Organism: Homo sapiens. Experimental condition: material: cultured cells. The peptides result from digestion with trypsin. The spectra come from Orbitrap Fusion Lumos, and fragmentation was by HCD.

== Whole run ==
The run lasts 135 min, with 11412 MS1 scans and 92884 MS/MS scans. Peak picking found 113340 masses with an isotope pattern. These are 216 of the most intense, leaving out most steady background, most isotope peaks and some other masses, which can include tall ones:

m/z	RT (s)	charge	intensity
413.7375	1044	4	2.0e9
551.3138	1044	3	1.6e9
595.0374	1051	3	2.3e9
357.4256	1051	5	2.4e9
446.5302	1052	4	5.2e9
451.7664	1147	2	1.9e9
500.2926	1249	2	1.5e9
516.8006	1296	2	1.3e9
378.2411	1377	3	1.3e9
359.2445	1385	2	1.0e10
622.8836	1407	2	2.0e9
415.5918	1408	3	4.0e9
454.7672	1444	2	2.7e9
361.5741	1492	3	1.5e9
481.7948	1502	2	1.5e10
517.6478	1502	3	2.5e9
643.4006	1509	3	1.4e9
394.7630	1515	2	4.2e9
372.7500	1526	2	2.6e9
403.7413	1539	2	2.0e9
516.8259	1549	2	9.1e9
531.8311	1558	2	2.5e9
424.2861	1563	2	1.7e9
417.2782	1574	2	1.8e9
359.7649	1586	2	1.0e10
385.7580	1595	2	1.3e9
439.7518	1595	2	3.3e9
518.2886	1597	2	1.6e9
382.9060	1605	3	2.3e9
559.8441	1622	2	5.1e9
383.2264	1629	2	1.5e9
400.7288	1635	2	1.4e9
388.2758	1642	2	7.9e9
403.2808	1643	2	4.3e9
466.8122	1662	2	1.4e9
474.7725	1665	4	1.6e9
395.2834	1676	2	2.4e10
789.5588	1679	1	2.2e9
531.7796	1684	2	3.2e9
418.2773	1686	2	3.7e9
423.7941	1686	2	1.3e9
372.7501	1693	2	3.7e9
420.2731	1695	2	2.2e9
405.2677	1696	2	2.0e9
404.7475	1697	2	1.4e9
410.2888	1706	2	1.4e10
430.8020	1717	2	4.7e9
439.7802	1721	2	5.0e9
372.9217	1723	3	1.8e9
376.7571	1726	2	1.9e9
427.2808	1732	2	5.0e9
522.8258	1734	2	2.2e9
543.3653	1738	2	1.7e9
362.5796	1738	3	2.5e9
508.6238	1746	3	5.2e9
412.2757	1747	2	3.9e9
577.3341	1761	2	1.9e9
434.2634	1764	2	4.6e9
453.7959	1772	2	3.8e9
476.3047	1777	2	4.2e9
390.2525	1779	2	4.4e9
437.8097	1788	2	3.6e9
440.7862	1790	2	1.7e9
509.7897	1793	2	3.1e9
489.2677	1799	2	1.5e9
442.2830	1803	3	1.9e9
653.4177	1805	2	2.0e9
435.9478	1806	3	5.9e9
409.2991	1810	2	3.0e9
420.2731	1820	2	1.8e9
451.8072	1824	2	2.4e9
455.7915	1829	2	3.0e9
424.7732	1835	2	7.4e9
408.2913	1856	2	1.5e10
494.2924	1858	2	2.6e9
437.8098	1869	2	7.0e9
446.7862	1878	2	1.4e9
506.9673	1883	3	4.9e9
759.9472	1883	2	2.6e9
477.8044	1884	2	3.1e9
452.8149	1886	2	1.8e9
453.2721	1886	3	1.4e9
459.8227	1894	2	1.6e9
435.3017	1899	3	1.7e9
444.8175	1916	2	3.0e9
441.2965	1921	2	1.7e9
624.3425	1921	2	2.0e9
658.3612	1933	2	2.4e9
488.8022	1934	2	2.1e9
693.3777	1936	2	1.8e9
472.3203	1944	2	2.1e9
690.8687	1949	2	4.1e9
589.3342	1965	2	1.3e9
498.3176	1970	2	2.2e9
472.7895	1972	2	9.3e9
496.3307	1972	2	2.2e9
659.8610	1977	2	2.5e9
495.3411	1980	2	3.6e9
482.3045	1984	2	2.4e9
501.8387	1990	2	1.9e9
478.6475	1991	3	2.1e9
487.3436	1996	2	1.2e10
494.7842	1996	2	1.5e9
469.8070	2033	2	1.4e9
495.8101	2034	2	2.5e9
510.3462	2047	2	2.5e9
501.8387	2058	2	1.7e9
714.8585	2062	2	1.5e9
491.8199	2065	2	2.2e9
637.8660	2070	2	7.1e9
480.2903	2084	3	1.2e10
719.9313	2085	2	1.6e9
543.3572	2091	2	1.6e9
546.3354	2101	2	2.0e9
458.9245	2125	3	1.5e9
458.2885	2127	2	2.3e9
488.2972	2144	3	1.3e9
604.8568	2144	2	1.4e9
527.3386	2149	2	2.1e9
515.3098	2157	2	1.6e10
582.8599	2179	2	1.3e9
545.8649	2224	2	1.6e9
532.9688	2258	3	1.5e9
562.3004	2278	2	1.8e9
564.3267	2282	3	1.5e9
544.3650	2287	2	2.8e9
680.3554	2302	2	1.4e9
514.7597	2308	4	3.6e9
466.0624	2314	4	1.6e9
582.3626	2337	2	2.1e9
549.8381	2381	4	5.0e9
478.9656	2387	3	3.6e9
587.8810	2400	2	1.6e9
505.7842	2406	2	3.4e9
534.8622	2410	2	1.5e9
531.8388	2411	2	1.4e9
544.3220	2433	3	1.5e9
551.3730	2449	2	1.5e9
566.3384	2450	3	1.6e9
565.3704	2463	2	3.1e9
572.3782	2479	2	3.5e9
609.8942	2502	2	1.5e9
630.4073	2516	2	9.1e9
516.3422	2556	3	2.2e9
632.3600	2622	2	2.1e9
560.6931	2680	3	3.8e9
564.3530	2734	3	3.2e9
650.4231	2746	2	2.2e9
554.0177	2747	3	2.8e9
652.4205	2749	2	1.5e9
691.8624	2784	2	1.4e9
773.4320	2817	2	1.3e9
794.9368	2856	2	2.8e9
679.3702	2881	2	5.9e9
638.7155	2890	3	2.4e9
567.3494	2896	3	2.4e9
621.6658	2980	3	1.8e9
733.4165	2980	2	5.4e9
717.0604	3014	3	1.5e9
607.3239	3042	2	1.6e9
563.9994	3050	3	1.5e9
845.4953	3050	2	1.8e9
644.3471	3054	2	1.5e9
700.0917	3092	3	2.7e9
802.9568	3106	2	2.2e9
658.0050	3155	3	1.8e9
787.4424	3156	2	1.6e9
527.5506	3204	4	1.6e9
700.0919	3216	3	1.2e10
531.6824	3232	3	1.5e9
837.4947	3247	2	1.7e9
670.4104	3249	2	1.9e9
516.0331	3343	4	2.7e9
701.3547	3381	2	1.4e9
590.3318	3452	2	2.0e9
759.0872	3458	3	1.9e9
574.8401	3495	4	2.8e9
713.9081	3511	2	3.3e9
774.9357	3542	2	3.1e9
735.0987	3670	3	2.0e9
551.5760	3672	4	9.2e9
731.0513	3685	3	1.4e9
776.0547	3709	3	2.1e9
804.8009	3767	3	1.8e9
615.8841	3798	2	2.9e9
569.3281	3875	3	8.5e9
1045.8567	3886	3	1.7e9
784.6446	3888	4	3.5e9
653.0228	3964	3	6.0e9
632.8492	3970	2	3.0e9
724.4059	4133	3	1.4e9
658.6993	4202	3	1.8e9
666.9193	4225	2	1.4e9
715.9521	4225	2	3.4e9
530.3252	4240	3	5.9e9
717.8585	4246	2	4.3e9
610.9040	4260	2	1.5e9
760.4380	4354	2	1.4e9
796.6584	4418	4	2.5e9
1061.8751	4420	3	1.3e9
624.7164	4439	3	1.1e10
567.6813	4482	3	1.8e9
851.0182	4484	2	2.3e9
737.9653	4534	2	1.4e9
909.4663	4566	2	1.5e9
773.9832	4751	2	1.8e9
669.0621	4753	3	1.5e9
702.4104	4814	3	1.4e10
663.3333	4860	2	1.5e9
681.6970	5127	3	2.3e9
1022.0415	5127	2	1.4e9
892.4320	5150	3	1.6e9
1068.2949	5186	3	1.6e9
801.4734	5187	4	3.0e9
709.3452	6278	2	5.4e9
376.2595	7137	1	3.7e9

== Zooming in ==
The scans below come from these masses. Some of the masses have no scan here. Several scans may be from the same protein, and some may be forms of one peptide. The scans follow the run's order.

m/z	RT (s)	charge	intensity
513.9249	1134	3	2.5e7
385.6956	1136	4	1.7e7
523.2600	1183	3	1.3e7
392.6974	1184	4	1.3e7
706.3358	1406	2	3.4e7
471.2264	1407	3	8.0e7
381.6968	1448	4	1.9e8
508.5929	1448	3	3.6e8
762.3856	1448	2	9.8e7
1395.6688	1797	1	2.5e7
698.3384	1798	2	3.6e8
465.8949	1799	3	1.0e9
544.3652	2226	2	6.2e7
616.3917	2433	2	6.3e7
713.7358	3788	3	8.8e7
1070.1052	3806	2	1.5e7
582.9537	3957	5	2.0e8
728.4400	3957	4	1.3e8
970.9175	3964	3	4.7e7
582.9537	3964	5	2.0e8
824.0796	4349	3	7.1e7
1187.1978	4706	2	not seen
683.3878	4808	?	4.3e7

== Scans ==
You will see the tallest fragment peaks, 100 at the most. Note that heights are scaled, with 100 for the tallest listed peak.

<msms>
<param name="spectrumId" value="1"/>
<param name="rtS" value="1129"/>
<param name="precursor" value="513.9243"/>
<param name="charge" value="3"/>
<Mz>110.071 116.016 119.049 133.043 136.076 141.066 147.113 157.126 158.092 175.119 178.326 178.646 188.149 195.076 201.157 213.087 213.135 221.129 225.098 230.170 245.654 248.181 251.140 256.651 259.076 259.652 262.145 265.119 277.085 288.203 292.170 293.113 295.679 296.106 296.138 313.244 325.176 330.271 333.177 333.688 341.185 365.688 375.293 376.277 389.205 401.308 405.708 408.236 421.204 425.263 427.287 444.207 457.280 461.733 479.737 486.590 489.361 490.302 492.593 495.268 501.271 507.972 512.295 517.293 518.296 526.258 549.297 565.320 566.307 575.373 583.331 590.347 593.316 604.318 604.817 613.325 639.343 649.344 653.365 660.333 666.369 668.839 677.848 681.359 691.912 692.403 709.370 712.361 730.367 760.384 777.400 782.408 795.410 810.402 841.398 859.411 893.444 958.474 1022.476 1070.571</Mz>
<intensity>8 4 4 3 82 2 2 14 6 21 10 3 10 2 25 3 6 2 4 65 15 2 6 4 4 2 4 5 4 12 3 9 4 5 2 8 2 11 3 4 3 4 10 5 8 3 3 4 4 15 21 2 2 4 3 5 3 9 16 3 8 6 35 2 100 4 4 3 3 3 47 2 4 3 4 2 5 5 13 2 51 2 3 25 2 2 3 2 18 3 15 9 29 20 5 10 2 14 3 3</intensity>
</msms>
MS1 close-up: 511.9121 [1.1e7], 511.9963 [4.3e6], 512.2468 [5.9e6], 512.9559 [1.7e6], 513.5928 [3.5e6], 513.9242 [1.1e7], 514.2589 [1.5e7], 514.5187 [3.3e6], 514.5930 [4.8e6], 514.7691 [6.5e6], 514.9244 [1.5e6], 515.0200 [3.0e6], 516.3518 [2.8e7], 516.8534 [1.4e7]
Likeliest peptide: K(+229.16)C(+57.02)YEM(+15.99)ASHLR
Confidence: highly likely
Peak assignments:
  110.071 immonium H
  133.043 immonium C(cam)
  136.076 immonium Y
  158.092 y1-17
  175.119 y1
  213.135 y3(2+)
  225.098 int SH
  230.170 cleaved tag
  251.140 b2-17(2+)
  256.651 y4(2+)
  259.076 int EM(+15.99)-18
  259.652 b2(2+)
  265.119 int YE-28
  277.085 int EM(+15.99)
  288.203 y2
  292.170 y5(2+)
  293.113 int YE
  296.138 int ASH
  330.271 a1
  333.688 y6-64(2+)
  341.185 b3(2+)
  365.688 y6(2+)
  405.708 b4(2+)
  408.236 y3-17
  421.204 y7-18(2+)
  425.263 y3
  490.302 a2
  492.593 precursor-64(3+)
  495.268 y4-17
  501.271 b2-17
  512.295 y4
  518.296 b2
  565.320 y5-18
  566.307 y5-17
  583.331 y5
  653.365 a3
  666.369 y6-64
  681.359 b3
  712.361 y6-18
  730.367 y6
  782.408 a4
  795.410 y7-64
  810.402 b4
  841.398 y7-18
  859.411 y7
  893.444 b5-64
  958.474 y8-64
  1022.476 y8

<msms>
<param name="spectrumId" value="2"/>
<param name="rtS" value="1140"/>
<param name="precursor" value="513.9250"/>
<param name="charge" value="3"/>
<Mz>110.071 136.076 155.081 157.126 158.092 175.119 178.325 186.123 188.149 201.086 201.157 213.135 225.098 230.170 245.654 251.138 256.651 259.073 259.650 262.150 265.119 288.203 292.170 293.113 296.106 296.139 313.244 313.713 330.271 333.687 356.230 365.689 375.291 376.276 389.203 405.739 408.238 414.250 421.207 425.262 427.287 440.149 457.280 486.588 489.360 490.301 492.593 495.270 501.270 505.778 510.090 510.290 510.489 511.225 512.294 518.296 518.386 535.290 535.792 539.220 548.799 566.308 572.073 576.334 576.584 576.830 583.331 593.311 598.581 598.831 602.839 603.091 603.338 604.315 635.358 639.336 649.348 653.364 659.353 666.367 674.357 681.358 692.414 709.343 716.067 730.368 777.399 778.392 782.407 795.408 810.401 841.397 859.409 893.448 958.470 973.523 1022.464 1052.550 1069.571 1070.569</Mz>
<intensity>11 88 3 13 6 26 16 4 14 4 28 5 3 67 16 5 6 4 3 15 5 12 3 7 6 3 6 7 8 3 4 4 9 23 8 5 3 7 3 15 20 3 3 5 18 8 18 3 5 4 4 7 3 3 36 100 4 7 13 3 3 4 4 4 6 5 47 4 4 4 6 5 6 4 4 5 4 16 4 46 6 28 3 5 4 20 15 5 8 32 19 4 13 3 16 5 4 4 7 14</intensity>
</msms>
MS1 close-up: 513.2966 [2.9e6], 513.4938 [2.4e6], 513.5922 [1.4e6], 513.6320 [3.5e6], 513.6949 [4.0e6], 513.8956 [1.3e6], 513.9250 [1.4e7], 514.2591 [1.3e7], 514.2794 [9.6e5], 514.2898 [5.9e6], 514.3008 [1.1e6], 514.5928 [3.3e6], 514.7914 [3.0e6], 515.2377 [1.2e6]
The same precursor as scan 1 and at about the same time. The peaks in common include scan 1's y4, y4(2+), y5, y5(2+), y6, y6(2+), y7 and y8.
Likeliest peptide: K(+229.16)C(+57.02)YEM(+15.99)ASHLR
Confidence: highly likely
Peak assignments:
  110.071 immonium H
  136.076 immonium Y
  158.092 y1-17
  175.119 y1
  213.135 y3(2+)
  225.098 int SH
  230.170 cleaved tag
  251.138 b2-17(2+)
  256.651 y4(2+)
  259.650 b2(2+)
  265.119 int YE-28
  288.203 y2
  292.170 y5(2+)
  293.113 int YE
  330.271 a1
  333.687 y6-64(2+)
  365.689 y6(2+)
  408.238 y3-17
  421.207 y7-18(2+)
  425.262 y3
  440.149 int YEM(+15.99)
  490.301 a2
  492.593 precursor-64(3+)
  495.270 y4-17
  501.270 b2-17
  512.294 y4
  518.296 b2
  566.308 y5-17
  583.331 y5
  653.364 a3
  666.367 y6-64
  681.358 b3
  730.368 y6
  782.407 a4
  795.408 y7-64
  810.401 b4
  841.397 y7-18
  859.409 y7
  958.470 y8-64
  1022.464 y8

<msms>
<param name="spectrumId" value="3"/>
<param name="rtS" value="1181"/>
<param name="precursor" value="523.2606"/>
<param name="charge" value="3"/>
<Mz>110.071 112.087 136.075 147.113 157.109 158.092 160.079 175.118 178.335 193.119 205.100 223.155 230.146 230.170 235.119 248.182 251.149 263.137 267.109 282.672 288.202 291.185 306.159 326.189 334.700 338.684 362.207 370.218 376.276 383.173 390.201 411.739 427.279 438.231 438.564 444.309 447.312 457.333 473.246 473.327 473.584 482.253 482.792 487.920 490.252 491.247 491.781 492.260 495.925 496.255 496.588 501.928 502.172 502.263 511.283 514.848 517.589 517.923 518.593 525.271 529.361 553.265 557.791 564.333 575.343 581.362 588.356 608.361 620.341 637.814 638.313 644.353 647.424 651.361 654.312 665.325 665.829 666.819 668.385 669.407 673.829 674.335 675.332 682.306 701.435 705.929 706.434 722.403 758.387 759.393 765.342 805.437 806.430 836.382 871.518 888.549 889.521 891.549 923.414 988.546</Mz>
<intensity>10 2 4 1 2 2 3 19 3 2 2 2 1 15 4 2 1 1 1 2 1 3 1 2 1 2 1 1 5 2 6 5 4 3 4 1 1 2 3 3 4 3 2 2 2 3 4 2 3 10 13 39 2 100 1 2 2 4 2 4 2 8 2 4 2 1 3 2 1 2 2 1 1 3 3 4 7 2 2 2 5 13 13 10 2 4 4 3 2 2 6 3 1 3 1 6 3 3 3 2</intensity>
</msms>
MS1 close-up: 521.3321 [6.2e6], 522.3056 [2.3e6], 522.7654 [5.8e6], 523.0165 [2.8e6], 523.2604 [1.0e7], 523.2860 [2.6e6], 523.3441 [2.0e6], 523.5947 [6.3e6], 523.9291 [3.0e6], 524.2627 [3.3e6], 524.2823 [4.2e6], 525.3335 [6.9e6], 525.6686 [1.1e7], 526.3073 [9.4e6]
Likeliest peptide: (+229.16)-C(+57.02)YEM(+15.99)ASHLRR
Confidence: almost certain
Peak assignments:
  110.071 immonium H
  112.087 immonium R-17
  136.075 immonium Y
  157.109 y1-18
  158.092 y1-17
  175.118 y1
  230.170 cleaved tag
  282.672 y4-17(2+)
  291.185 y4(2+)
  326.189 y5-17(2+)
  334.700 y5(2+)
  362.207 a1
  370.218 y6(2+)
  390.201 b1
  427.279 y3-17
  444.309 y3
  501.928 precursor-64(3+)
  517.589 precursor-17(3+)
  525.271 a2
  553.265 b2
  564.333 y4-17
  581.362 y4
  651.361 y5-17
  654.312 a3
  668.385 y5
  682.306 b3
  722.403 y6-17
  765.342 b4-64
  836.382 b5-64
  923.414 b6-64

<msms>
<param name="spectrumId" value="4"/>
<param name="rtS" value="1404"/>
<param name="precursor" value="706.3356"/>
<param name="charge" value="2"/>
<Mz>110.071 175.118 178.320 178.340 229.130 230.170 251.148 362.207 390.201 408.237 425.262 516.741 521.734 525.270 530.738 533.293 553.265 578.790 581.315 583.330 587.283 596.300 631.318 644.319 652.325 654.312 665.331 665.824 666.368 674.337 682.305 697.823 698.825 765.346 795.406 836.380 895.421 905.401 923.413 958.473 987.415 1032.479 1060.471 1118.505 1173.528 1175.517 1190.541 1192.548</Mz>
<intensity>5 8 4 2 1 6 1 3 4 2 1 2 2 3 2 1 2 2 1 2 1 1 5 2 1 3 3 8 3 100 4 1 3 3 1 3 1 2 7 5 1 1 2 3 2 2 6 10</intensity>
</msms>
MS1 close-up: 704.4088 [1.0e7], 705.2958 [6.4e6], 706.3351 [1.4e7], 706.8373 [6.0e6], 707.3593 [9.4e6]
Against scan 1, this peptide measures about 128.09 Da lighter. Shared peaks include scan 1's y1, y3 and y5. Shifted by that mass: that scan's b2 to 390.201 (b1 here), b3 to 553.265 (b2 here), b4 to 682.305 (b3 here).
Likeliest peptide: (+229.16)-C(+57.02)YEM(+15.99)ASHLR
Confidence: almost certain
Peak assignments:
  110.071 immonium H
  175.118 y1
  230.170 cleaved tag
  362.207 a1
  390.201 b1
  408.237 y3-17
  425.262 y3
  525.270 a2
  553.265 b2
  583.330 y5
  654.312 a3
  666.368 y6-64
  674.337 precursor-64(2+)
  682.305 b3
  697.823 precursor-17(2+)
  765.346 b4-64
  795.406 y7-64
  836.380 b5-64
  923.413 b6-64
  958.473 y8-64
  987.415 b6
  1060.471 b7-64

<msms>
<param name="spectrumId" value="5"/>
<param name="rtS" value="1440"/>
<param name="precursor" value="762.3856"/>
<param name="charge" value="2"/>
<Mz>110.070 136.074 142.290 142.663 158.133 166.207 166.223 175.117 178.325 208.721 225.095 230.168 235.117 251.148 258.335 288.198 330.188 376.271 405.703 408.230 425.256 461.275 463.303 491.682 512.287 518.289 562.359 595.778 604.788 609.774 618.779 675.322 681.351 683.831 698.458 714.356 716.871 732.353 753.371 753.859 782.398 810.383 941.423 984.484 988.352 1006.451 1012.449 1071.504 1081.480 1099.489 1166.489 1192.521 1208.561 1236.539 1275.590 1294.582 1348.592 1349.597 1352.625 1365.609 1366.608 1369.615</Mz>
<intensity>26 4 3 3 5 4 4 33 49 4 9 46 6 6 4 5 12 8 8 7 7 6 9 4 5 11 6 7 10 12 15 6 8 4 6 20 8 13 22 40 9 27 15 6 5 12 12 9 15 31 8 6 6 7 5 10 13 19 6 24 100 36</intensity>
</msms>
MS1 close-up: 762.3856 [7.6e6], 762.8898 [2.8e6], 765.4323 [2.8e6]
Relative to scan 1, the neutral mass is about 15.99 Da lighter. Recurring here: that scan's b2, b3, b4, y1, y2, y3 and y4. Moved by the same mass: that scan's y6 to 714.356.
Likeliest peptide: (+229.16)-KC(+57.02)YEMASHLR
Confidence: highly likely
Competing matches: K(+229.16)C(+57.02)YEMASHLR - less likely
The peaks do not settle the modification site.
Peak assignments for the leading candidate:
  110.070 immonium H
  136.074 immonium Y
  175.117 y1
  230.168 cleaved tag
  288.198 y2
  408.230 y3-17
  425.256 y3
  512.287 y4
  518.289 b2
  609.774 b8-18(2+)
  618.779 b8(2+)
  675.322 b9(2+)
  681.351 b3
  714.356 y6
  753.371 precursor-18(2+)
  753.859 precursor-17(2+)
  782.398 a4
  810.383 b4
  941.423 b5
  1071.504 a7
  1081.480 b7-18
  1099.489 b7
  1166.489 y9

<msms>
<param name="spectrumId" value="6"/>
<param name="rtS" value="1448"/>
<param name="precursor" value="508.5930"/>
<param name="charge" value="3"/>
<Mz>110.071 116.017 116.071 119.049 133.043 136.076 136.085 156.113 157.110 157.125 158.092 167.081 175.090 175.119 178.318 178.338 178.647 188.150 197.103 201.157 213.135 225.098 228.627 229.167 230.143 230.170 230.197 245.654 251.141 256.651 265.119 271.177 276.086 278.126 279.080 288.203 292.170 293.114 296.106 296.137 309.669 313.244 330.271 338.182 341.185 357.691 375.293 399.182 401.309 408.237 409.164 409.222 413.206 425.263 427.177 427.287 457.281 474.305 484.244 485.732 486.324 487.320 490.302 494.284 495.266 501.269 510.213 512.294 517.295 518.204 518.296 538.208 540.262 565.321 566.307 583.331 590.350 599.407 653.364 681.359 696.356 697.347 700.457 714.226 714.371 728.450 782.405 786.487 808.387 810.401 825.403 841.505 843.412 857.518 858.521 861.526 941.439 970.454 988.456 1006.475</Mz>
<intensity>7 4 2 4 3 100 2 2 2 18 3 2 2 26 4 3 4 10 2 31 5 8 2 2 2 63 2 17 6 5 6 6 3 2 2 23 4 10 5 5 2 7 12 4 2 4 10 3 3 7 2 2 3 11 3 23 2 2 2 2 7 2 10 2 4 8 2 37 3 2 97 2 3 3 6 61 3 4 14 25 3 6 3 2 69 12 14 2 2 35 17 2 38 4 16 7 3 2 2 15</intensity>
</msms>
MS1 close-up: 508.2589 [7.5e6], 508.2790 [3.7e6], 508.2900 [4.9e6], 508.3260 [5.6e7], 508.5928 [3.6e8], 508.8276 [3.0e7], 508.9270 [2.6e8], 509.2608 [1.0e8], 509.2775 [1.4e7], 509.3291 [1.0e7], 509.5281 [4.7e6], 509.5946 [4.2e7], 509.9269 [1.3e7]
The same neutral mass as scan 5, in a different charge state and at about the same time. A modification may sit on another residue here, which would move the fragments between the two sites. Shared peaks include that scan's b3, b4, b5, y1, y2, y3, y4 and y6.
Likeliest peptide: K(+229.16)C(+57.02)YEMASHLR
Confidence: almost certain
Peak assignments:
  110.071 immonium H
  133.043 immonium C(cam)
  136.076 immonium Y
  158.092 y1-17
  175.119 y1
  197.103 int SH-28
  213.135 y3(2+)
  225.098 int SH
  230.170 cleaved tag
  251.141 b2-17(2+)
  256.651 y4(2+)
  265.119 int YE-28
  271.177 y2-17
  278.126 int ASH-18
  288.203 y2
  292.170 y5(2+)
  293.114 int YE
  296.137 int ASH
  330.271 a1
  338.182 int SHL
  341.185 b3(2+)
  357.691 y6(2+)
  408.237 y3-17
  409.222 int ASHL
  413.206 y7-18(2+)
  425.263 y3
  427.177 int MASH
  490.302 a2
  494.284 y4-18
  495.266 y4-17
  501.269 b2-17
  512.294 y4
  518.296 b2
  565.321 y5-18
  566.307 y5-17
  583.331 y5
  653.364 a3
  681.359 b3
  696.356 y6-18
  697.347 y6-17
  714.371 y6
  782.405 a4
  810.401 b4
  825.403 y7-18
  843.412 y7
  941.439 b5
  1006.475 y8

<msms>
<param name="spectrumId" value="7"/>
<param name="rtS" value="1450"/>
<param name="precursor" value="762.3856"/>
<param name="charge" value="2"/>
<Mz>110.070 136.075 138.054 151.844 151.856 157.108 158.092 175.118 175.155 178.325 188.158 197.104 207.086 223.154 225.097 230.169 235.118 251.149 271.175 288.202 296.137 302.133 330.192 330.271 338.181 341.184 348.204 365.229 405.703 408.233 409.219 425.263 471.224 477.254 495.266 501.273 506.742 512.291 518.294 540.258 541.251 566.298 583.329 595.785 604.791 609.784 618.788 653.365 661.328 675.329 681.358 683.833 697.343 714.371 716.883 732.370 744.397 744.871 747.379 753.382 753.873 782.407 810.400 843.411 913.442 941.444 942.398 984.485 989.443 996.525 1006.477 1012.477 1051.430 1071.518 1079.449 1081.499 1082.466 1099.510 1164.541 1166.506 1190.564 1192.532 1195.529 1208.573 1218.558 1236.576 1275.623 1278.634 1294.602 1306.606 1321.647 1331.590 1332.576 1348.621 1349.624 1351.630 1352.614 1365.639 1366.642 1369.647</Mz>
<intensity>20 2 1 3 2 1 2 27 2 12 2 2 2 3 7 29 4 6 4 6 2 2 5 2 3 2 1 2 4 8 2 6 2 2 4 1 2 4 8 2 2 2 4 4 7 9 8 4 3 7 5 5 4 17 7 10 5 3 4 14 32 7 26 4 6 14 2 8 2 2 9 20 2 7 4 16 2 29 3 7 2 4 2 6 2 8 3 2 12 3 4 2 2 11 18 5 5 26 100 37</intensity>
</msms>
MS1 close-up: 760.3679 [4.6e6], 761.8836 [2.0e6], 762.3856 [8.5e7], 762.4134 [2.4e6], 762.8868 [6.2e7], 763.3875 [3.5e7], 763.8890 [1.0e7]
The same precursor as scan 5 and at about the same time. The peaks in common include scan 5's b8(2+), b9(2+), y1, y2, y3, y4, y6 and y9.
Likeliest peptide: (+229.16)-KC(+57.02)YEMASHLR
Confidence: almost certain
Peak assignments:
  110.070 immonium H
  136.075 immonium Y
  157.108 y1-18
  158.092 y1-17
  175.118 y1
  197.104 int SH-28
  207.086 int SH-18
  223.154 int HL-28
  225.097 int SH
  230.169 cleaved tag
  251.149 int HL
  271.175 y2-17
  288.202 y2
  296.137 int ASH
  330.271 a1
  338.181 int SHL
  408.233 y3-17
  409.219 int ASHL
  425.263 y3
  471.224 b5(2+)
  495.266 y4-17
  501.273 b2-17
  506.742 b6(2+)
  512.291 y4
  518.294 b2
  541.251 b7-18(2+)
  566.298 y5-17
  583.329 y5
  609.784 b8-18(2+)
  618.788 b8(2+)
  653.365 a3
  675.329 b9(2+)
  681.358 b3
  697.343 y6-17
  714.371 y6
  753.382 precursor-18(2+)
  753.873 precursor-17(2+)
  782.407 a4
  810.400 b4
  843.411 y7
  913.442 a5
  941.444 b5
  984.485 a6
  989.443 y8-17
  1006.477 y8
  1012.477 b6
  1071.518 a7
  1081.499 b7-18
  1099.510 b7
  1166.506 y9
  1208.573 a8
  1218.558 b8-18
  1236.576 b8

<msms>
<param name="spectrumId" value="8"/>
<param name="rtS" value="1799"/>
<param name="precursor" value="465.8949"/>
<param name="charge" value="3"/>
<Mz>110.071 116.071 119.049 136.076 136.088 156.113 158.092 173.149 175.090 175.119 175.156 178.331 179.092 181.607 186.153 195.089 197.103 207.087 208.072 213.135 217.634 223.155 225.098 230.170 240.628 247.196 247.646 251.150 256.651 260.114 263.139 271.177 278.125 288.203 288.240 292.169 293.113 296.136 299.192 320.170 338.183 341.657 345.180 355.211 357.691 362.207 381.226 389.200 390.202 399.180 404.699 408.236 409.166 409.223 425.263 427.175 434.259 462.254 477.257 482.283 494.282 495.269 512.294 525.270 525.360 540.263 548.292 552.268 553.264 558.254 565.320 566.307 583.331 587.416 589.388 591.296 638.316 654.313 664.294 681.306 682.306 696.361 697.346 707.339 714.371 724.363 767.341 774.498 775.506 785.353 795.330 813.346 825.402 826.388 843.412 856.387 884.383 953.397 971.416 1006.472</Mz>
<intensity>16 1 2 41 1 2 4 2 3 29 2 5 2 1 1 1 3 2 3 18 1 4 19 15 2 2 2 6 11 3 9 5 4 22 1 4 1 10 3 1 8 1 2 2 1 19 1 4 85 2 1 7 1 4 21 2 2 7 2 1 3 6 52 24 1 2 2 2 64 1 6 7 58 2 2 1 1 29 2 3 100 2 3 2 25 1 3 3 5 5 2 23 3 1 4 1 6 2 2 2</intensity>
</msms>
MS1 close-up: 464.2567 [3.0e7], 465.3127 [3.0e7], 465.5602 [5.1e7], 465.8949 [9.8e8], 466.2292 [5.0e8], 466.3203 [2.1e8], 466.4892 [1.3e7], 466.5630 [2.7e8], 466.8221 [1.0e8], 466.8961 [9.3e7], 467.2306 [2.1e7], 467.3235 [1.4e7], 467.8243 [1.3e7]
Relative to scan 4, this peptide measures about 15.99 Da lighter. The peaks in common include that scan's b1, b2, b3, y1, y3 and y5. Moved by the same mass: scan 4's b6 to 971.416.
Likeliest peptide: (+229.16)-C(+57.02)YEMASHLR
Confidence: almost certain
Peak assignments:
  110.071 immonium H
  136.076 immonium Y
  158.092 y1-17
  175.119 y1
  197.103 int SH-28
  207.087 int SH-18
  213.135 y3(2+)
  223.155 int HL-28
  225.098 int SH
  230.170 cleaved tag
  247.646 y4-18(2+)
  251.150 int HL
  256.651 y4(2+)
  271.177 y2-17
  278.125 int ASH-18
  288.203 y2
  292.169 y5(2+)
  293.113 int YE
  296.136 int ASH
  320.170 int SHL-18
  338.183 int SHL
  357.691 y6(2+)
  362.207 a1
  390.202 b1
  408.236 y3-17
  425.263 y3
  427.175 int MASH
  494.282 y4-18
  495.269 y4-17
  512.294 y4
  525.270 a2
  553.264 b2
  565.320 y5-18
  566.307 y5-17
  583.331 y5
  654.313 a3
  664.294 b3-18
  682.306 b3
  696.361 y6-18
  697.346 y6-17
  714.371 y6
  785.353 a4
  795.330 b4-18
  813.346 b4
  825.402 y7-18
  826.388 y7-17
  843.412 y7
  856.387 a5
  884.383 b5
  953.397 b6-18
  971.416 b6
  1006.472 y8

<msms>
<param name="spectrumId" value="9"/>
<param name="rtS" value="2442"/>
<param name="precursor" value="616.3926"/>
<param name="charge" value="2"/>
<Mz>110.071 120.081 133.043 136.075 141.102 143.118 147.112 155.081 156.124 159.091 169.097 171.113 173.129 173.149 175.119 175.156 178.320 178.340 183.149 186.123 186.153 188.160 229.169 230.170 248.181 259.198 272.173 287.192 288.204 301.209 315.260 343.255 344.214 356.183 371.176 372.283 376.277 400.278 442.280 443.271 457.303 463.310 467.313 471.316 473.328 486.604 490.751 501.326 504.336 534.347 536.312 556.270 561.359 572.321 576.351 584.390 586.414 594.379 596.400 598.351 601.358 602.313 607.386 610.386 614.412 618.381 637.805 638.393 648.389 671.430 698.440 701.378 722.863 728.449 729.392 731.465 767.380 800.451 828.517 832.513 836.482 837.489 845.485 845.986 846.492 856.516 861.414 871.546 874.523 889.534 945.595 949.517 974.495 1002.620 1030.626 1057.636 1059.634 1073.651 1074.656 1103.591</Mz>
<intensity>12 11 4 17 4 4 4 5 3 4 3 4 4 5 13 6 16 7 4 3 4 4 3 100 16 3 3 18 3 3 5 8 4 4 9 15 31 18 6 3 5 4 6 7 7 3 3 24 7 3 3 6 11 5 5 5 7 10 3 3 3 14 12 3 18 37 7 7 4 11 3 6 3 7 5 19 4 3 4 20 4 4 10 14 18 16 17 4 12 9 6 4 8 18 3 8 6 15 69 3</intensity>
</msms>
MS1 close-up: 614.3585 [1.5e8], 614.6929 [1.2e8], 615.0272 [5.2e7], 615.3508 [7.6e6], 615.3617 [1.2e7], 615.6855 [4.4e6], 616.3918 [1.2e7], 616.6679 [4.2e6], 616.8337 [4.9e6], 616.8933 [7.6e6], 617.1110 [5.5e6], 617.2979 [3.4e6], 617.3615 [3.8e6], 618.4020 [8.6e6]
Likeliest peptide: (+229.16)-GLTLGGQK(+229.16)
Confidence: almost certain
Peak assignments:
  230.170 cleaved tag
  259.198 a1
  287.192 b1
  372.283 a2
  376.277 y1
  400.278 b2
  473.328 a3
  501.326 b3
  504.336 y2
  561.359 y3
  586.414 a4
  596.400 b4-18
  601.358 y4-17
  607.386 precursor-18(2+)
  614.412 b4
  618.381 y4
  671.430 b5
  728.449 b6
  731.465 y5
  828.517 a7
  832.513 y6
  856.516 b7
  945.595 y7

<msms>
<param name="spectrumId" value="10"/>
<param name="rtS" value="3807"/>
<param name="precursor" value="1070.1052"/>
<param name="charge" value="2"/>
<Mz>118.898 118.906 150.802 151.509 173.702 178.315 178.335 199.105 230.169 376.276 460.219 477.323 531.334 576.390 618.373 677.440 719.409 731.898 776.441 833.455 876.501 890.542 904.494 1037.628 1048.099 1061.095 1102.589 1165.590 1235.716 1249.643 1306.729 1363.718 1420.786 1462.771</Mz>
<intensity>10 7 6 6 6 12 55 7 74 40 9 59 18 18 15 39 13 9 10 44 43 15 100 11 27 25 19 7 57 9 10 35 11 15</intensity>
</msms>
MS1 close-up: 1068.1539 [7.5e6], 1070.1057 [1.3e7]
Likeliest peptide: (+229.16)-TK(+72.02)STGGAPTFNVTVTK(+229.16)
Confidence: more likely than not
Peak assignments:
  230.169 cleaved tag
  376.276 y1
  460.219 int PTFN
  477.323 y2
  531.334 b2
  576.390 y3
  618.373 b3
  677.440 y4
  719.409 b4
  731.898 b12(2+)
  776.441 b5
  833.455 b6
  876.501 a7
  890.542 y6
  904.494 b7
  1037.628 y7
  1061.095 precursor-18(2+)
  1102.589 b9
  1235.716 y9
  1249.643 b10
  1363.718 b11
  1420.786 y12
  1462.771 b12

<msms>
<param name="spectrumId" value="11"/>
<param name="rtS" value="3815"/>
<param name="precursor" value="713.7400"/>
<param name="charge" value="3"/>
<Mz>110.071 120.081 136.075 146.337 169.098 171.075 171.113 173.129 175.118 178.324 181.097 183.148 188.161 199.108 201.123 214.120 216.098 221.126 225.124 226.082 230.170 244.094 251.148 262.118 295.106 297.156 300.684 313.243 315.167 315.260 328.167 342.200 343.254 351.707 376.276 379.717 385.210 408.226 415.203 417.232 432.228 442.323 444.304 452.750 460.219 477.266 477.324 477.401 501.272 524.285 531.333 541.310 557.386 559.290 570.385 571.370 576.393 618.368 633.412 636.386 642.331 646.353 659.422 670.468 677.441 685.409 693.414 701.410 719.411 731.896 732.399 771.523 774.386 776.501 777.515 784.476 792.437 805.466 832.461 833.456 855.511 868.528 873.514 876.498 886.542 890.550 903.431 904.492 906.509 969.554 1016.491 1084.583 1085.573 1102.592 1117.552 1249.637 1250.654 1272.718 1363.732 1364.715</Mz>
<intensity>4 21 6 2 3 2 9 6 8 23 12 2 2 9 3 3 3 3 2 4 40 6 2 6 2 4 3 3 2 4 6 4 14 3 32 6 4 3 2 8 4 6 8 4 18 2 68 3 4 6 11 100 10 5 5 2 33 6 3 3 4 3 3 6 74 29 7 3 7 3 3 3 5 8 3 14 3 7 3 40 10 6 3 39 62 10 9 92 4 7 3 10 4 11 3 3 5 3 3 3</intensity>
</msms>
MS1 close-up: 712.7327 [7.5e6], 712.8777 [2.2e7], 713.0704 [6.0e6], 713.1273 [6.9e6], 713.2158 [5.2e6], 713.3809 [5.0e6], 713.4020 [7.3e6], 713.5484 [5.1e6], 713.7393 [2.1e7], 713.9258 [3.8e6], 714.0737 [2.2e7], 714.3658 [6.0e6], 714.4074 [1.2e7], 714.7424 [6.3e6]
Likeliest peptide: (+229.16)-TK(+72.02)STGGAPTFNVTVTK(+229.16)
Confidence: more likely than not
Peak assignments:
  120.081 immonium F
  169.098 int AP
  171.113 int PT-28
  173.129 int VT-28
  181.097 int PT-18
  199.108 int PT
  201.123 int VT
  214.120 int NV
  216.098 int TGG
  230.170 cleaved tag
  262.118 int FN
  297.156 int NVT-18
  300.684 b3-18(2+)
  315.167 int NVT
  376.276 y1
  379.717 b5-18(2+)
  408.226 b6-18(2+)
  417.232 b6(2+)
  452.750 b7(2+)
  460.219 int PTFN
  477.324 y2
  501.272 b8(2+)
  531.333 b2
  559.290 int PTFNV
  576.393 y3
  618.368 b3
  659.422 y4-18
  677.441 y4
  701.410 b4-18
  719.411 b4
  731.896 b12(2+)
  732.399 b12(2+)+i
  776.501 y5
  805.466 a6
  833.456 b6
  873.514 y6-17
  876.498 a7
  890.550 y6
  904.492 b7
  1084.583 b9-18
  1085.573 b9-17
  1102.592 b9

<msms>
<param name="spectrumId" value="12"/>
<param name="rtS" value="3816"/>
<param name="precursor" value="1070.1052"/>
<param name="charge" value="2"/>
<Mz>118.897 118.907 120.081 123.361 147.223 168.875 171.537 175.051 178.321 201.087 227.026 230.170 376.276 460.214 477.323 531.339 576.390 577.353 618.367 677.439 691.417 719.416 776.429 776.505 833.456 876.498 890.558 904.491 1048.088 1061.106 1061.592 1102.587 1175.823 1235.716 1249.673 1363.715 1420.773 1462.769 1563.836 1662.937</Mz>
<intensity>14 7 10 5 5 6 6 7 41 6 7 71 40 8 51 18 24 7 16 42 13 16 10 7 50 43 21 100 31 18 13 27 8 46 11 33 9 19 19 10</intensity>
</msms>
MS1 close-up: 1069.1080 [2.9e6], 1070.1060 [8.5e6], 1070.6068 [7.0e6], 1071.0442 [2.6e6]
Likeliest peptide: (+229.16)-TK(+72.02)STGGAPTFNVTVTK(+229.16)
Confidence: more likely than not
Peak assignments:
  120.081 immonium F
  230.170 cleaved tag
  376.276 y1
  477.323 y2
  531.339 b2
  576.390 y3
  618.367 b3
  677.439 y4
  691.417 a4
  719.416 b4
  776.429 b5
  776.505 y5
  833.456 b6
  876.498 a7
  890.558 y6
  904.491 b7
  1061.106 precursor-18(2+)
  1061.592 precursor-17(2+)
  1102.587 b9
  1235.716 y9
  1249.673 b10
  1363.715 b11
  1462.769 b12
  1563.836 b13

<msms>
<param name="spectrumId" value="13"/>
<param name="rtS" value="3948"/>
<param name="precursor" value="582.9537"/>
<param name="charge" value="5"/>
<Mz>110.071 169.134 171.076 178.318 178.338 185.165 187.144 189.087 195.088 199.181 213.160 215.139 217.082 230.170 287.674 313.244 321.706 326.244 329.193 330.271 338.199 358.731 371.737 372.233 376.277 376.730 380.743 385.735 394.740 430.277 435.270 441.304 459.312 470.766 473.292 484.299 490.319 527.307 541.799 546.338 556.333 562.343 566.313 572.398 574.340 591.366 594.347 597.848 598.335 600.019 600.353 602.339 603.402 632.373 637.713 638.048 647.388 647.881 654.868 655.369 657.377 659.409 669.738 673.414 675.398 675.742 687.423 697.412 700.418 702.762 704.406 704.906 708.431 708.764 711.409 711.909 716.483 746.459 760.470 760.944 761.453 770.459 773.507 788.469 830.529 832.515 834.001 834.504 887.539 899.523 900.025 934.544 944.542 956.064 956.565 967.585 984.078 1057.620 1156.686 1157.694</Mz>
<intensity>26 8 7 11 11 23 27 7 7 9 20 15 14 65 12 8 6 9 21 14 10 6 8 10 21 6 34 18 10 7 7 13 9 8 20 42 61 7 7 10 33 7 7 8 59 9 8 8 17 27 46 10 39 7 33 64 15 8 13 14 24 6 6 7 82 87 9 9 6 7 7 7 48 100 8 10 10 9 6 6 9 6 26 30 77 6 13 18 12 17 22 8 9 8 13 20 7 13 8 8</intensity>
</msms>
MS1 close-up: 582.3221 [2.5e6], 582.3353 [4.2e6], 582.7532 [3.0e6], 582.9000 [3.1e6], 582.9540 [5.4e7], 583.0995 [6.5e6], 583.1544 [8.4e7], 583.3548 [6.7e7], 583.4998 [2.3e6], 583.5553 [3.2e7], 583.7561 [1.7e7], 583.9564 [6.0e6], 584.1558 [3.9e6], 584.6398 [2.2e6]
Likeliest peptide: TDK(+229.16)TLVLLMGK(+229.16)EGVHGGLINK(+229.16)
Confidence: almost certain
Peak assignments:
  110.071 immonium H
  185.165 int LV-28
  187.144 int TL-28
  189.087 a2
  195.088 int HG
  213.160 int LV
  215.139 int TL
  217.082 b2
  230.170 cleaved tag
  287.674 b3(2+)
  326.244 int LVL
  329.193 b4-18(2+)
  338.199 b4(2+)
  376.277 y1
  385.735 b5-18(2+)
  394.740 b5(2+)
  435.270 b6-18(2+)
  441.304 int K(+229.16)T-18
  459.312 int K(+229.16)T
  473.292 y2-17
  484.299 y7(2+)
  490.319 y2
  556.333 y12(3+)
  562.343 y9(2+)
  572.398 int K(+229.16)TL
  574.340 b3
  600.019 y13(3+)
  600.353 y13(3+)+i
  603.402 y3
  637.713 y14(3+)
  638.048 y14(3+)+i
  657.377 b4-18
  659.409 int LMGK(+229.16)
  687.423 int DK(+229.16)TL
  708.431 y16(3+)
  708.764 y16(3+)+i
  716.483 y4
  770.459 b5-18
  773.507 y5
  788.469 b5
  830.529 y6
  834.001 y12(2+)
  834.504 y12(2+)+i
  887.539 b6
  899.523 y13(2+)
  900.025 y13(2+)+i
  956.064 y14(2+)
  956.565 y14(2+)+i
  967.585 y7

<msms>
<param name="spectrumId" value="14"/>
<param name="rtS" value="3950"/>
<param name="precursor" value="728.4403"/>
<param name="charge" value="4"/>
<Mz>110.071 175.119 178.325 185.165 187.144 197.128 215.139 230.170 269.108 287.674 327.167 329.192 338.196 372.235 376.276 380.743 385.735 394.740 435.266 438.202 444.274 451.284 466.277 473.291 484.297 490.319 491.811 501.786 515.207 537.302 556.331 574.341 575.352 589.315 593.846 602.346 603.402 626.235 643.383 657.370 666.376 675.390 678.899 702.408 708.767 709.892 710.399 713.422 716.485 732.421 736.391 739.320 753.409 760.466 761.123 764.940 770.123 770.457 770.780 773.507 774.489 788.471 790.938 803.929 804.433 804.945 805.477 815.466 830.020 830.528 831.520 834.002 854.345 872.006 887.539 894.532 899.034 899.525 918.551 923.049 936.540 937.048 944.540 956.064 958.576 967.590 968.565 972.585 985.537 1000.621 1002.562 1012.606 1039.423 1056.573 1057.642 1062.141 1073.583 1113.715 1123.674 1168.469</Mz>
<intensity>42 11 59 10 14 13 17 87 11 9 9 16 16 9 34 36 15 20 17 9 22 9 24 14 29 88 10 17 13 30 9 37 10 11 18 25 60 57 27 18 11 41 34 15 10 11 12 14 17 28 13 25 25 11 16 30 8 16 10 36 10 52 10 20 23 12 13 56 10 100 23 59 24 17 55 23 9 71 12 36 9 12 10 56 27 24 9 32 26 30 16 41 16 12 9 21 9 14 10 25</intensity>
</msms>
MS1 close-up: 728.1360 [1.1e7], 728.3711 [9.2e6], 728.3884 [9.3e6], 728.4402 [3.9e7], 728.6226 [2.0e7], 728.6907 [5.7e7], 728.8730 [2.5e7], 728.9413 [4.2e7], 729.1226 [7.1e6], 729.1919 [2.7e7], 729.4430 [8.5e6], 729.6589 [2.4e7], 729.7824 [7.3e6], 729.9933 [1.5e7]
Same neutral mass as scan 13, in a different charge state and at about the same time. The peaks in common include that scan's y5, y6, y7, y7(2+), y12(2+), y12(3+), y13(2+) and y14(2+).
Likeliest peptide: TDK(+229.16)TLVLLMGK(+229.16)EGVHGGLINK(+229.16)
Confidence: almost certain
Peak assignments:
  110.071 immonium H
  187.144 int TL-28
  197.128 int TL-18
  215.139 int TL
  230.170 cleaved tag
  287.674 b3(2+)
  329.192 b4-18(2+)
  338.196 b4(2+)
  376.276 y1
  385.735 b5-18(2+)
  394.740 b5(2+)
  435.266 b6-18(2+)
  444.274 b6(2+)
  473.291 y2-17
  484.297 y7(2+)
  490.319 y2
  491.811 b7-18(2+)
  556.331 y12(3+)
  574.341 b3
  603.402 y3
  657.370 b4-18
  675.390 b4
  713.422 b16(3+)
  716.485 y4
  732.421 b17(3+)
  770.123 b18(3+)
  770.457 b5-18
  773.507 y5
  788.471 b5
  830.020 b11(2+)
  830.528 y6
  834.002 y12(2+)
  887.539 b6
  894.532 b12(2+)
  899.525 y13(2+)
  923.049 b13(2+)
  956.064 y14(2+)
  967.590 y7
  972.585 b14(2+)
  1000.621 b7
  1012.606 y15(2+)
  1062.141 y16(2+)
  1113.715 b8
  1123.674 y9

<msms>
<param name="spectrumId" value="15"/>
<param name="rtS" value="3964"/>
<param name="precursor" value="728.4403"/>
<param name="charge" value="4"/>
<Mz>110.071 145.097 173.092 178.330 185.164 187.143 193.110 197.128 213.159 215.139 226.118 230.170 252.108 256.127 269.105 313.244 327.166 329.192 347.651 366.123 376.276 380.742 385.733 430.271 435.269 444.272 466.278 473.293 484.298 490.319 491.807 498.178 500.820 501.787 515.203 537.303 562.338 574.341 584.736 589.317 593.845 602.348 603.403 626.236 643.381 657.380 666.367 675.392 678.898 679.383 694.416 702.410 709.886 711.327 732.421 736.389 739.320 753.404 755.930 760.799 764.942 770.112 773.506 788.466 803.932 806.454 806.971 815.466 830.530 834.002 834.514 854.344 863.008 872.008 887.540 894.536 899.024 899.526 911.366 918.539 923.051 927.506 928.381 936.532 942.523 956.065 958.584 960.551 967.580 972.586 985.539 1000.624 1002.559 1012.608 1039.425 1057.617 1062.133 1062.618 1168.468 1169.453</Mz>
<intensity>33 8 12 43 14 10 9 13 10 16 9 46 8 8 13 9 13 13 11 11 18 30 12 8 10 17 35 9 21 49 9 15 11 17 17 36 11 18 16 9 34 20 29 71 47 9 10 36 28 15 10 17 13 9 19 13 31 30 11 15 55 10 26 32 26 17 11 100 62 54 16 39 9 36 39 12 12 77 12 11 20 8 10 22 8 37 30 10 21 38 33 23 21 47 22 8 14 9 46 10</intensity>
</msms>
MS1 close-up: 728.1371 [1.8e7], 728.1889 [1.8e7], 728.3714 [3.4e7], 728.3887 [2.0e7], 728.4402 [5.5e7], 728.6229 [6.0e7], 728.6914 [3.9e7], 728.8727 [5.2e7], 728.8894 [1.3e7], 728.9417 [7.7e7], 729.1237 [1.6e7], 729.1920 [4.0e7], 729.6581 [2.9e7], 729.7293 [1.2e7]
Same precursor as scan 14 and at about the same time. Recurring here: that scan's y6, y7, y7(2+), y12(2+), y13(2+), y14(2+), y15(2+) and y16(2+).
Likeliest peptide: TDK(+229.16)TLVLLMGK(+229.16)EGVHGGLINK(+229.16)
Confidence: almost certain
Peak assignments:
  110.071 immonium H
  230.170 cleaved tag
  252.108 int HGG
  329.192 b4-18(2+)
  376.276 y1
  385.733 b5-18(2+)
  435.269 b6-18(2+)
  444.272 b6(2+)
  473.293 y2-17
  484.298 y7(2+)
  490.319 y2
  491.807 b7-18(2+)
  500.820 b7(2+)
  562.338 y9(2+)
  574.341 b3
  603.403 y3
  657.380 b4-18
  675.392 b4
  694.416 b15(3+)
  732.421 b17(3+)
  770.112 b18(3+)
  773.506 y5
  788.466 b5
  830.530 y6
  834.002 y12(2+)
  887.540 b6
  894.536 b12(2+)
  899.526 y13(2+)
  923.051 b13(2+)
  956.065 y14(2+)
  967.580 y7
  972.586 b14(2+)
  1000.624 b7
  1012.608 y15(2+)
  1062.133 y16(2+)

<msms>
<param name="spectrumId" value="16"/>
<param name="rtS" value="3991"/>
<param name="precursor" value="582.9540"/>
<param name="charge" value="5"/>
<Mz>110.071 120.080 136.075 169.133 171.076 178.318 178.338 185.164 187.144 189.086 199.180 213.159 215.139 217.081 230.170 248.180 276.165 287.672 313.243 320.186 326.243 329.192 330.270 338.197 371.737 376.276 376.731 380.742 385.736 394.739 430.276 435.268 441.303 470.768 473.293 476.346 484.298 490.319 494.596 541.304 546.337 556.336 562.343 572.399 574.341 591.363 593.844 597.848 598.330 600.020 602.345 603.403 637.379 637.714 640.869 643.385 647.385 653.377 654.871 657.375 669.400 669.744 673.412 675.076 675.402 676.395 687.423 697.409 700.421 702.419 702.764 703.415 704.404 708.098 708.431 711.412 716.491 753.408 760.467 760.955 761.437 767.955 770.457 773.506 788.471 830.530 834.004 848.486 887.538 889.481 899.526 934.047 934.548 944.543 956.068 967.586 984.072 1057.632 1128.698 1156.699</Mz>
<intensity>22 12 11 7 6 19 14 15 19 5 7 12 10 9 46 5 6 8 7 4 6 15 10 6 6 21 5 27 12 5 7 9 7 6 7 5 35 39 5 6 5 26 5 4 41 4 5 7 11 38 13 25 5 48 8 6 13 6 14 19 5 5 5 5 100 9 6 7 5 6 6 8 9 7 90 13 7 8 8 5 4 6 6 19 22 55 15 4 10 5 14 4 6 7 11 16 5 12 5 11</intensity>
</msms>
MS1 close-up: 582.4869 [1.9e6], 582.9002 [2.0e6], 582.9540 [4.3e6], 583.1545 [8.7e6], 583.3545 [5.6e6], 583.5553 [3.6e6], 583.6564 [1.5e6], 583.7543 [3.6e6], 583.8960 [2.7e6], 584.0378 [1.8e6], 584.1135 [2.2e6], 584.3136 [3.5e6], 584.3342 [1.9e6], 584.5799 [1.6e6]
Same precursor as scan 13. The peaks in common include scan 13's y9(2+), y12(2+), y12(3+), y13(2+), y13(3+), y14(2+), y14(3+) and y16(3+).
Likeliest peptide: TDK(+229.16)TLVLLMGK(+229.16)EGVHGGLINK(+229.16)
Confidence: almost certain
Peak assignments:
  110.071 immonium H
  185.164 int LV-28
  187.144 int TL-28
  189.086 a2
  213.159 int LV
  215.139 int TL
  217.081 b2
  230.170 cleaved tag
  287.672 b3(2+)
  326.243 int LVL
  329.192 b4-18(2+)
  338.197 b4(2+)
  376.276 y1
  385.736 b5-18(2+)
  394.739 b5(2+)
  435.268 b6-18(2+)
  473.293 y2-17
  484.298 y7(2+)
  490.319 y2
  556.336 y12(3+)
  562.343 y9(2+)
  572.399 int K(+229.16)TL
  574.341 b3
  600.020 y13(3+)
  603.403 y3
  637.714 y14(3+)
  657.375 b4-18
  675.402 y15(3+)
  687.423 int DK(+229.16)TL
  708.431 y16(3+)
  716.491 y4
  770.457 b5-18
  773.506 y5
  788.471 b5
  830.530 y6
  834.004 y12(2+)
  887.538 b6
  899.526 y13(2+)
  956.068 y14(2+)
  967.586 y7

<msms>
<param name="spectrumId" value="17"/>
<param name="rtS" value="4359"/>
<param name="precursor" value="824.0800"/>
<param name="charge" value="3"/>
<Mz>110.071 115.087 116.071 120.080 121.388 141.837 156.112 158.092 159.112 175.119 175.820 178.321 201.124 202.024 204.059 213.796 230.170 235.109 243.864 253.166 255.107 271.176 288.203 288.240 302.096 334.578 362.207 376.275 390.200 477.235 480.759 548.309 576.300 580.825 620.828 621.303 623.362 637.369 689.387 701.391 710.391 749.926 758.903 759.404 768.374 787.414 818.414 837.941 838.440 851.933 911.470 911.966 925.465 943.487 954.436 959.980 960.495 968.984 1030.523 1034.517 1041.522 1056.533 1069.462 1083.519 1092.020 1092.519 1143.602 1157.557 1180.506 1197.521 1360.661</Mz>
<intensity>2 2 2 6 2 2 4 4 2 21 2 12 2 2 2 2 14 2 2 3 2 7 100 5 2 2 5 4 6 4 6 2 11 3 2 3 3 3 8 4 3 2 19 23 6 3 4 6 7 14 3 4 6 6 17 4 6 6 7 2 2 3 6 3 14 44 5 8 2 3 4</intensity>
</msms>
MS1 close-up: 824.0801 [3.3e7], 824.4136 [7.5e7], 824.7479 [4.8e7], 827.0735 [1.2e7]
Likeliest peptide: (+229.16)-C(+57.02)SVIRDSLLQDGEFSMDLR
Confidence: almost certain
Peak assignments:
  120.080 immonium F
  158.092 y1-17
  175.119 y1
  201.124 int SL
  230.170 cleaved tag
  235.109 int FS
  271.176 y2-17
  288.203 y2
  302.096 int DGE
  362.207 a1
  390.200 b1
  477.235 b2
  480.759 b6(2+)
  548.309 a3
  576.300 b3
  580.825 b8(2+)
  621.303 y5
  637.369 b9(2+)
  689.387 b4
  701.391 b10(2+)
  758.903 b11(2+)
  759.404 b11(2+)+i
  768.374 y6
  787.414 b12(2+)
  818.414 precursor-17(3+)
  851.933 b13(2+)
  925.465 b14(2+)
  943.487 b6-17
  954.436 y8
  959.980 b15-18(2+)
  968.984 b15(2+)
  1030.523 b7-17
  1034.517 b16(2+)
  1069.462 y9
  1083.519 b17-17(2+)
  1092.020 b17(2+)
  1143.602 b8-17
  1180.506 y10-17
  1197.521 y10

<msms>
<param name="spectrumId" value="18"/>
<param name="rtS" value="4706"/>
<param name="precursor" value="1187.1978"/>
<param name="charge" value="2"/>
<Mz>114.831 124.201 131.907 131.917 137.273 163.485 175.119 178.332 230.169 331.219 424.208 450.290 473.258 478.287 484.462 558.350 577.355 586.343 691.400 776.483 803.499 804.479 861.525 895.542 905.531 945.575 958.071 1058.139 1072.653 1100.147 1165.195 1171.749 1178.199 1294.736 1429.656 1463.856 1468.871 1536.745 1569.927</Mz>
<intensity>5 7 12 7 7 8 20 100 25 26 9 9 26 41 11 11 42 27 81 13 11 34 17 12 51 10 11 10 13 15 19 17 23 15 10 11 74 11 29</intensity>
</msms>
Likeliest peptide: (+229.16)-TFVNITPAEVGVLVGK(+229.16)DR
Confidence: almost certain
Peak assignments:
  175.119 y1
  230.169 cleaved tag
  331.219 b1
  450.290 a2
  478.287 b2
  577.355 b3
  691.400 b4
  776.483 a5
  803.499 y5
  804.479 b5
  905.531 b6
  1100.147 b17(2+)
  1171.749 y9
  1178.199 precursor-18(2+)
  1468.871 y12
  1569.927 y13

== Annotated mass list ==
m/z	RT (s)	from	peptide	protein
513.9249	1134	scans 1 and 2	K(+229.16)C(+57.02)YEM(+15.99)ASHLR	PFN1
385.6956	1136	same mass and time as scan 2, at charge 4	K(+229.16)C(+57.02)YEM(+15.99)ASHLR	PFN1
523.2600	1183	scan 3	(+229.16)-C(+57.02)YEM(+15.99)ASHLRR	PFN1
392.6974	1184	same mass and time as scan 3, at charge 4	(+229.16)-C(+57.02)YEM(+15.99)ASHLRR	PFN1
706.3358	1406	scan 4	(+229.16)-C(+57.02)YEM(+15.99)ASHLR	PFN1
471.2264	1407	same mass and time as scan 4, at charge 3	(+229.16)-C(+57.02)YEM(+15.99)ASHLR	PFN1
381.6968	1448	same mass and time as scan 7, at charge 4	(+229.16)-KC(+57.02)YEMASHLR	PFN1
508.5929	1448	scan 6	K(+229.16)C(+57.02)YEMASHLR	PFN1
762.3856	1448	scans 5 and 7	(+229.16)-KC(+57.02)YEMASHLR	PFN1
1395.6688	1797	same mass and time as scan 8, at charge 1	(+229.16)-C(+57.02)YEMASHLR	PFN1
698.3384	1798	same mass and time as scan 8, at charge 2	(+229.16)-C(+57.02)YEMASHLR	PFN1
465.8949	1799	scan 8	(+229.16)-C(+57.02)YEMASHLR	PFN1
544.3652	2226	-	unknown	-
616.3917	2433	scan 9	(+229.16)-GLTLGGQK(+229.16)	PFN1
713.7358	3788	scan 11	(+229.16)-TK(+72.02)STGGAPTFNVTVTK(+229.16) (uncertain)	PFN1, if the peptide is right
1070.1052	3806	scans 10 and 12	(+229.16)-TK(+72.02)STGGAPTFNVTVTK(+229.16) (uncertain)	PFN1, if the peptide is right
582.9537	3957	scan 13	TDK(+229.16)TLVLLMGK(+229.16)EGVHGGLINK(+229.16)	PFN1
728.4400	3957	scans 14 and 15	TDK(+229.16)TLVLLMGK(+229.16)EGVHGGLINK(+229.16)	PFN1
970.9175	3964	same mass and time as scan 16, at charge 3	TDK(+229.16)TLVLLMGK(+229.16)EGVHGGLINK(+229.16)	PFN1
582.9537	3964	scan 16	TDK(+229.16)TLVLLMGK(+229.16)EGVHGGLINK(+229.16)	PFN1
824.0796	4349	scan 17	(+229.16)-C(+57.02)SVIRDSLLQDGEFSMDLR	PFN1
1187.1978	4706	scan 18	(+229.16)-TFVNITPAEVGVLVGK(+229.16)DR	PFN1
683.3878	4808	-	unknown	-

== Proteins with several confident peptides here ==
- Scans 1, 2, 3, 4, 5, 6, 7, 8, 9, 13, 14, 15, 16, 17 and 18: 7 peptides of Profilin-1 (PFN1, P07737). These scans cover residues 39-56, 63-89 and 106-137 of its 140 residues. Scans 10, 11 and 12 may belong here too.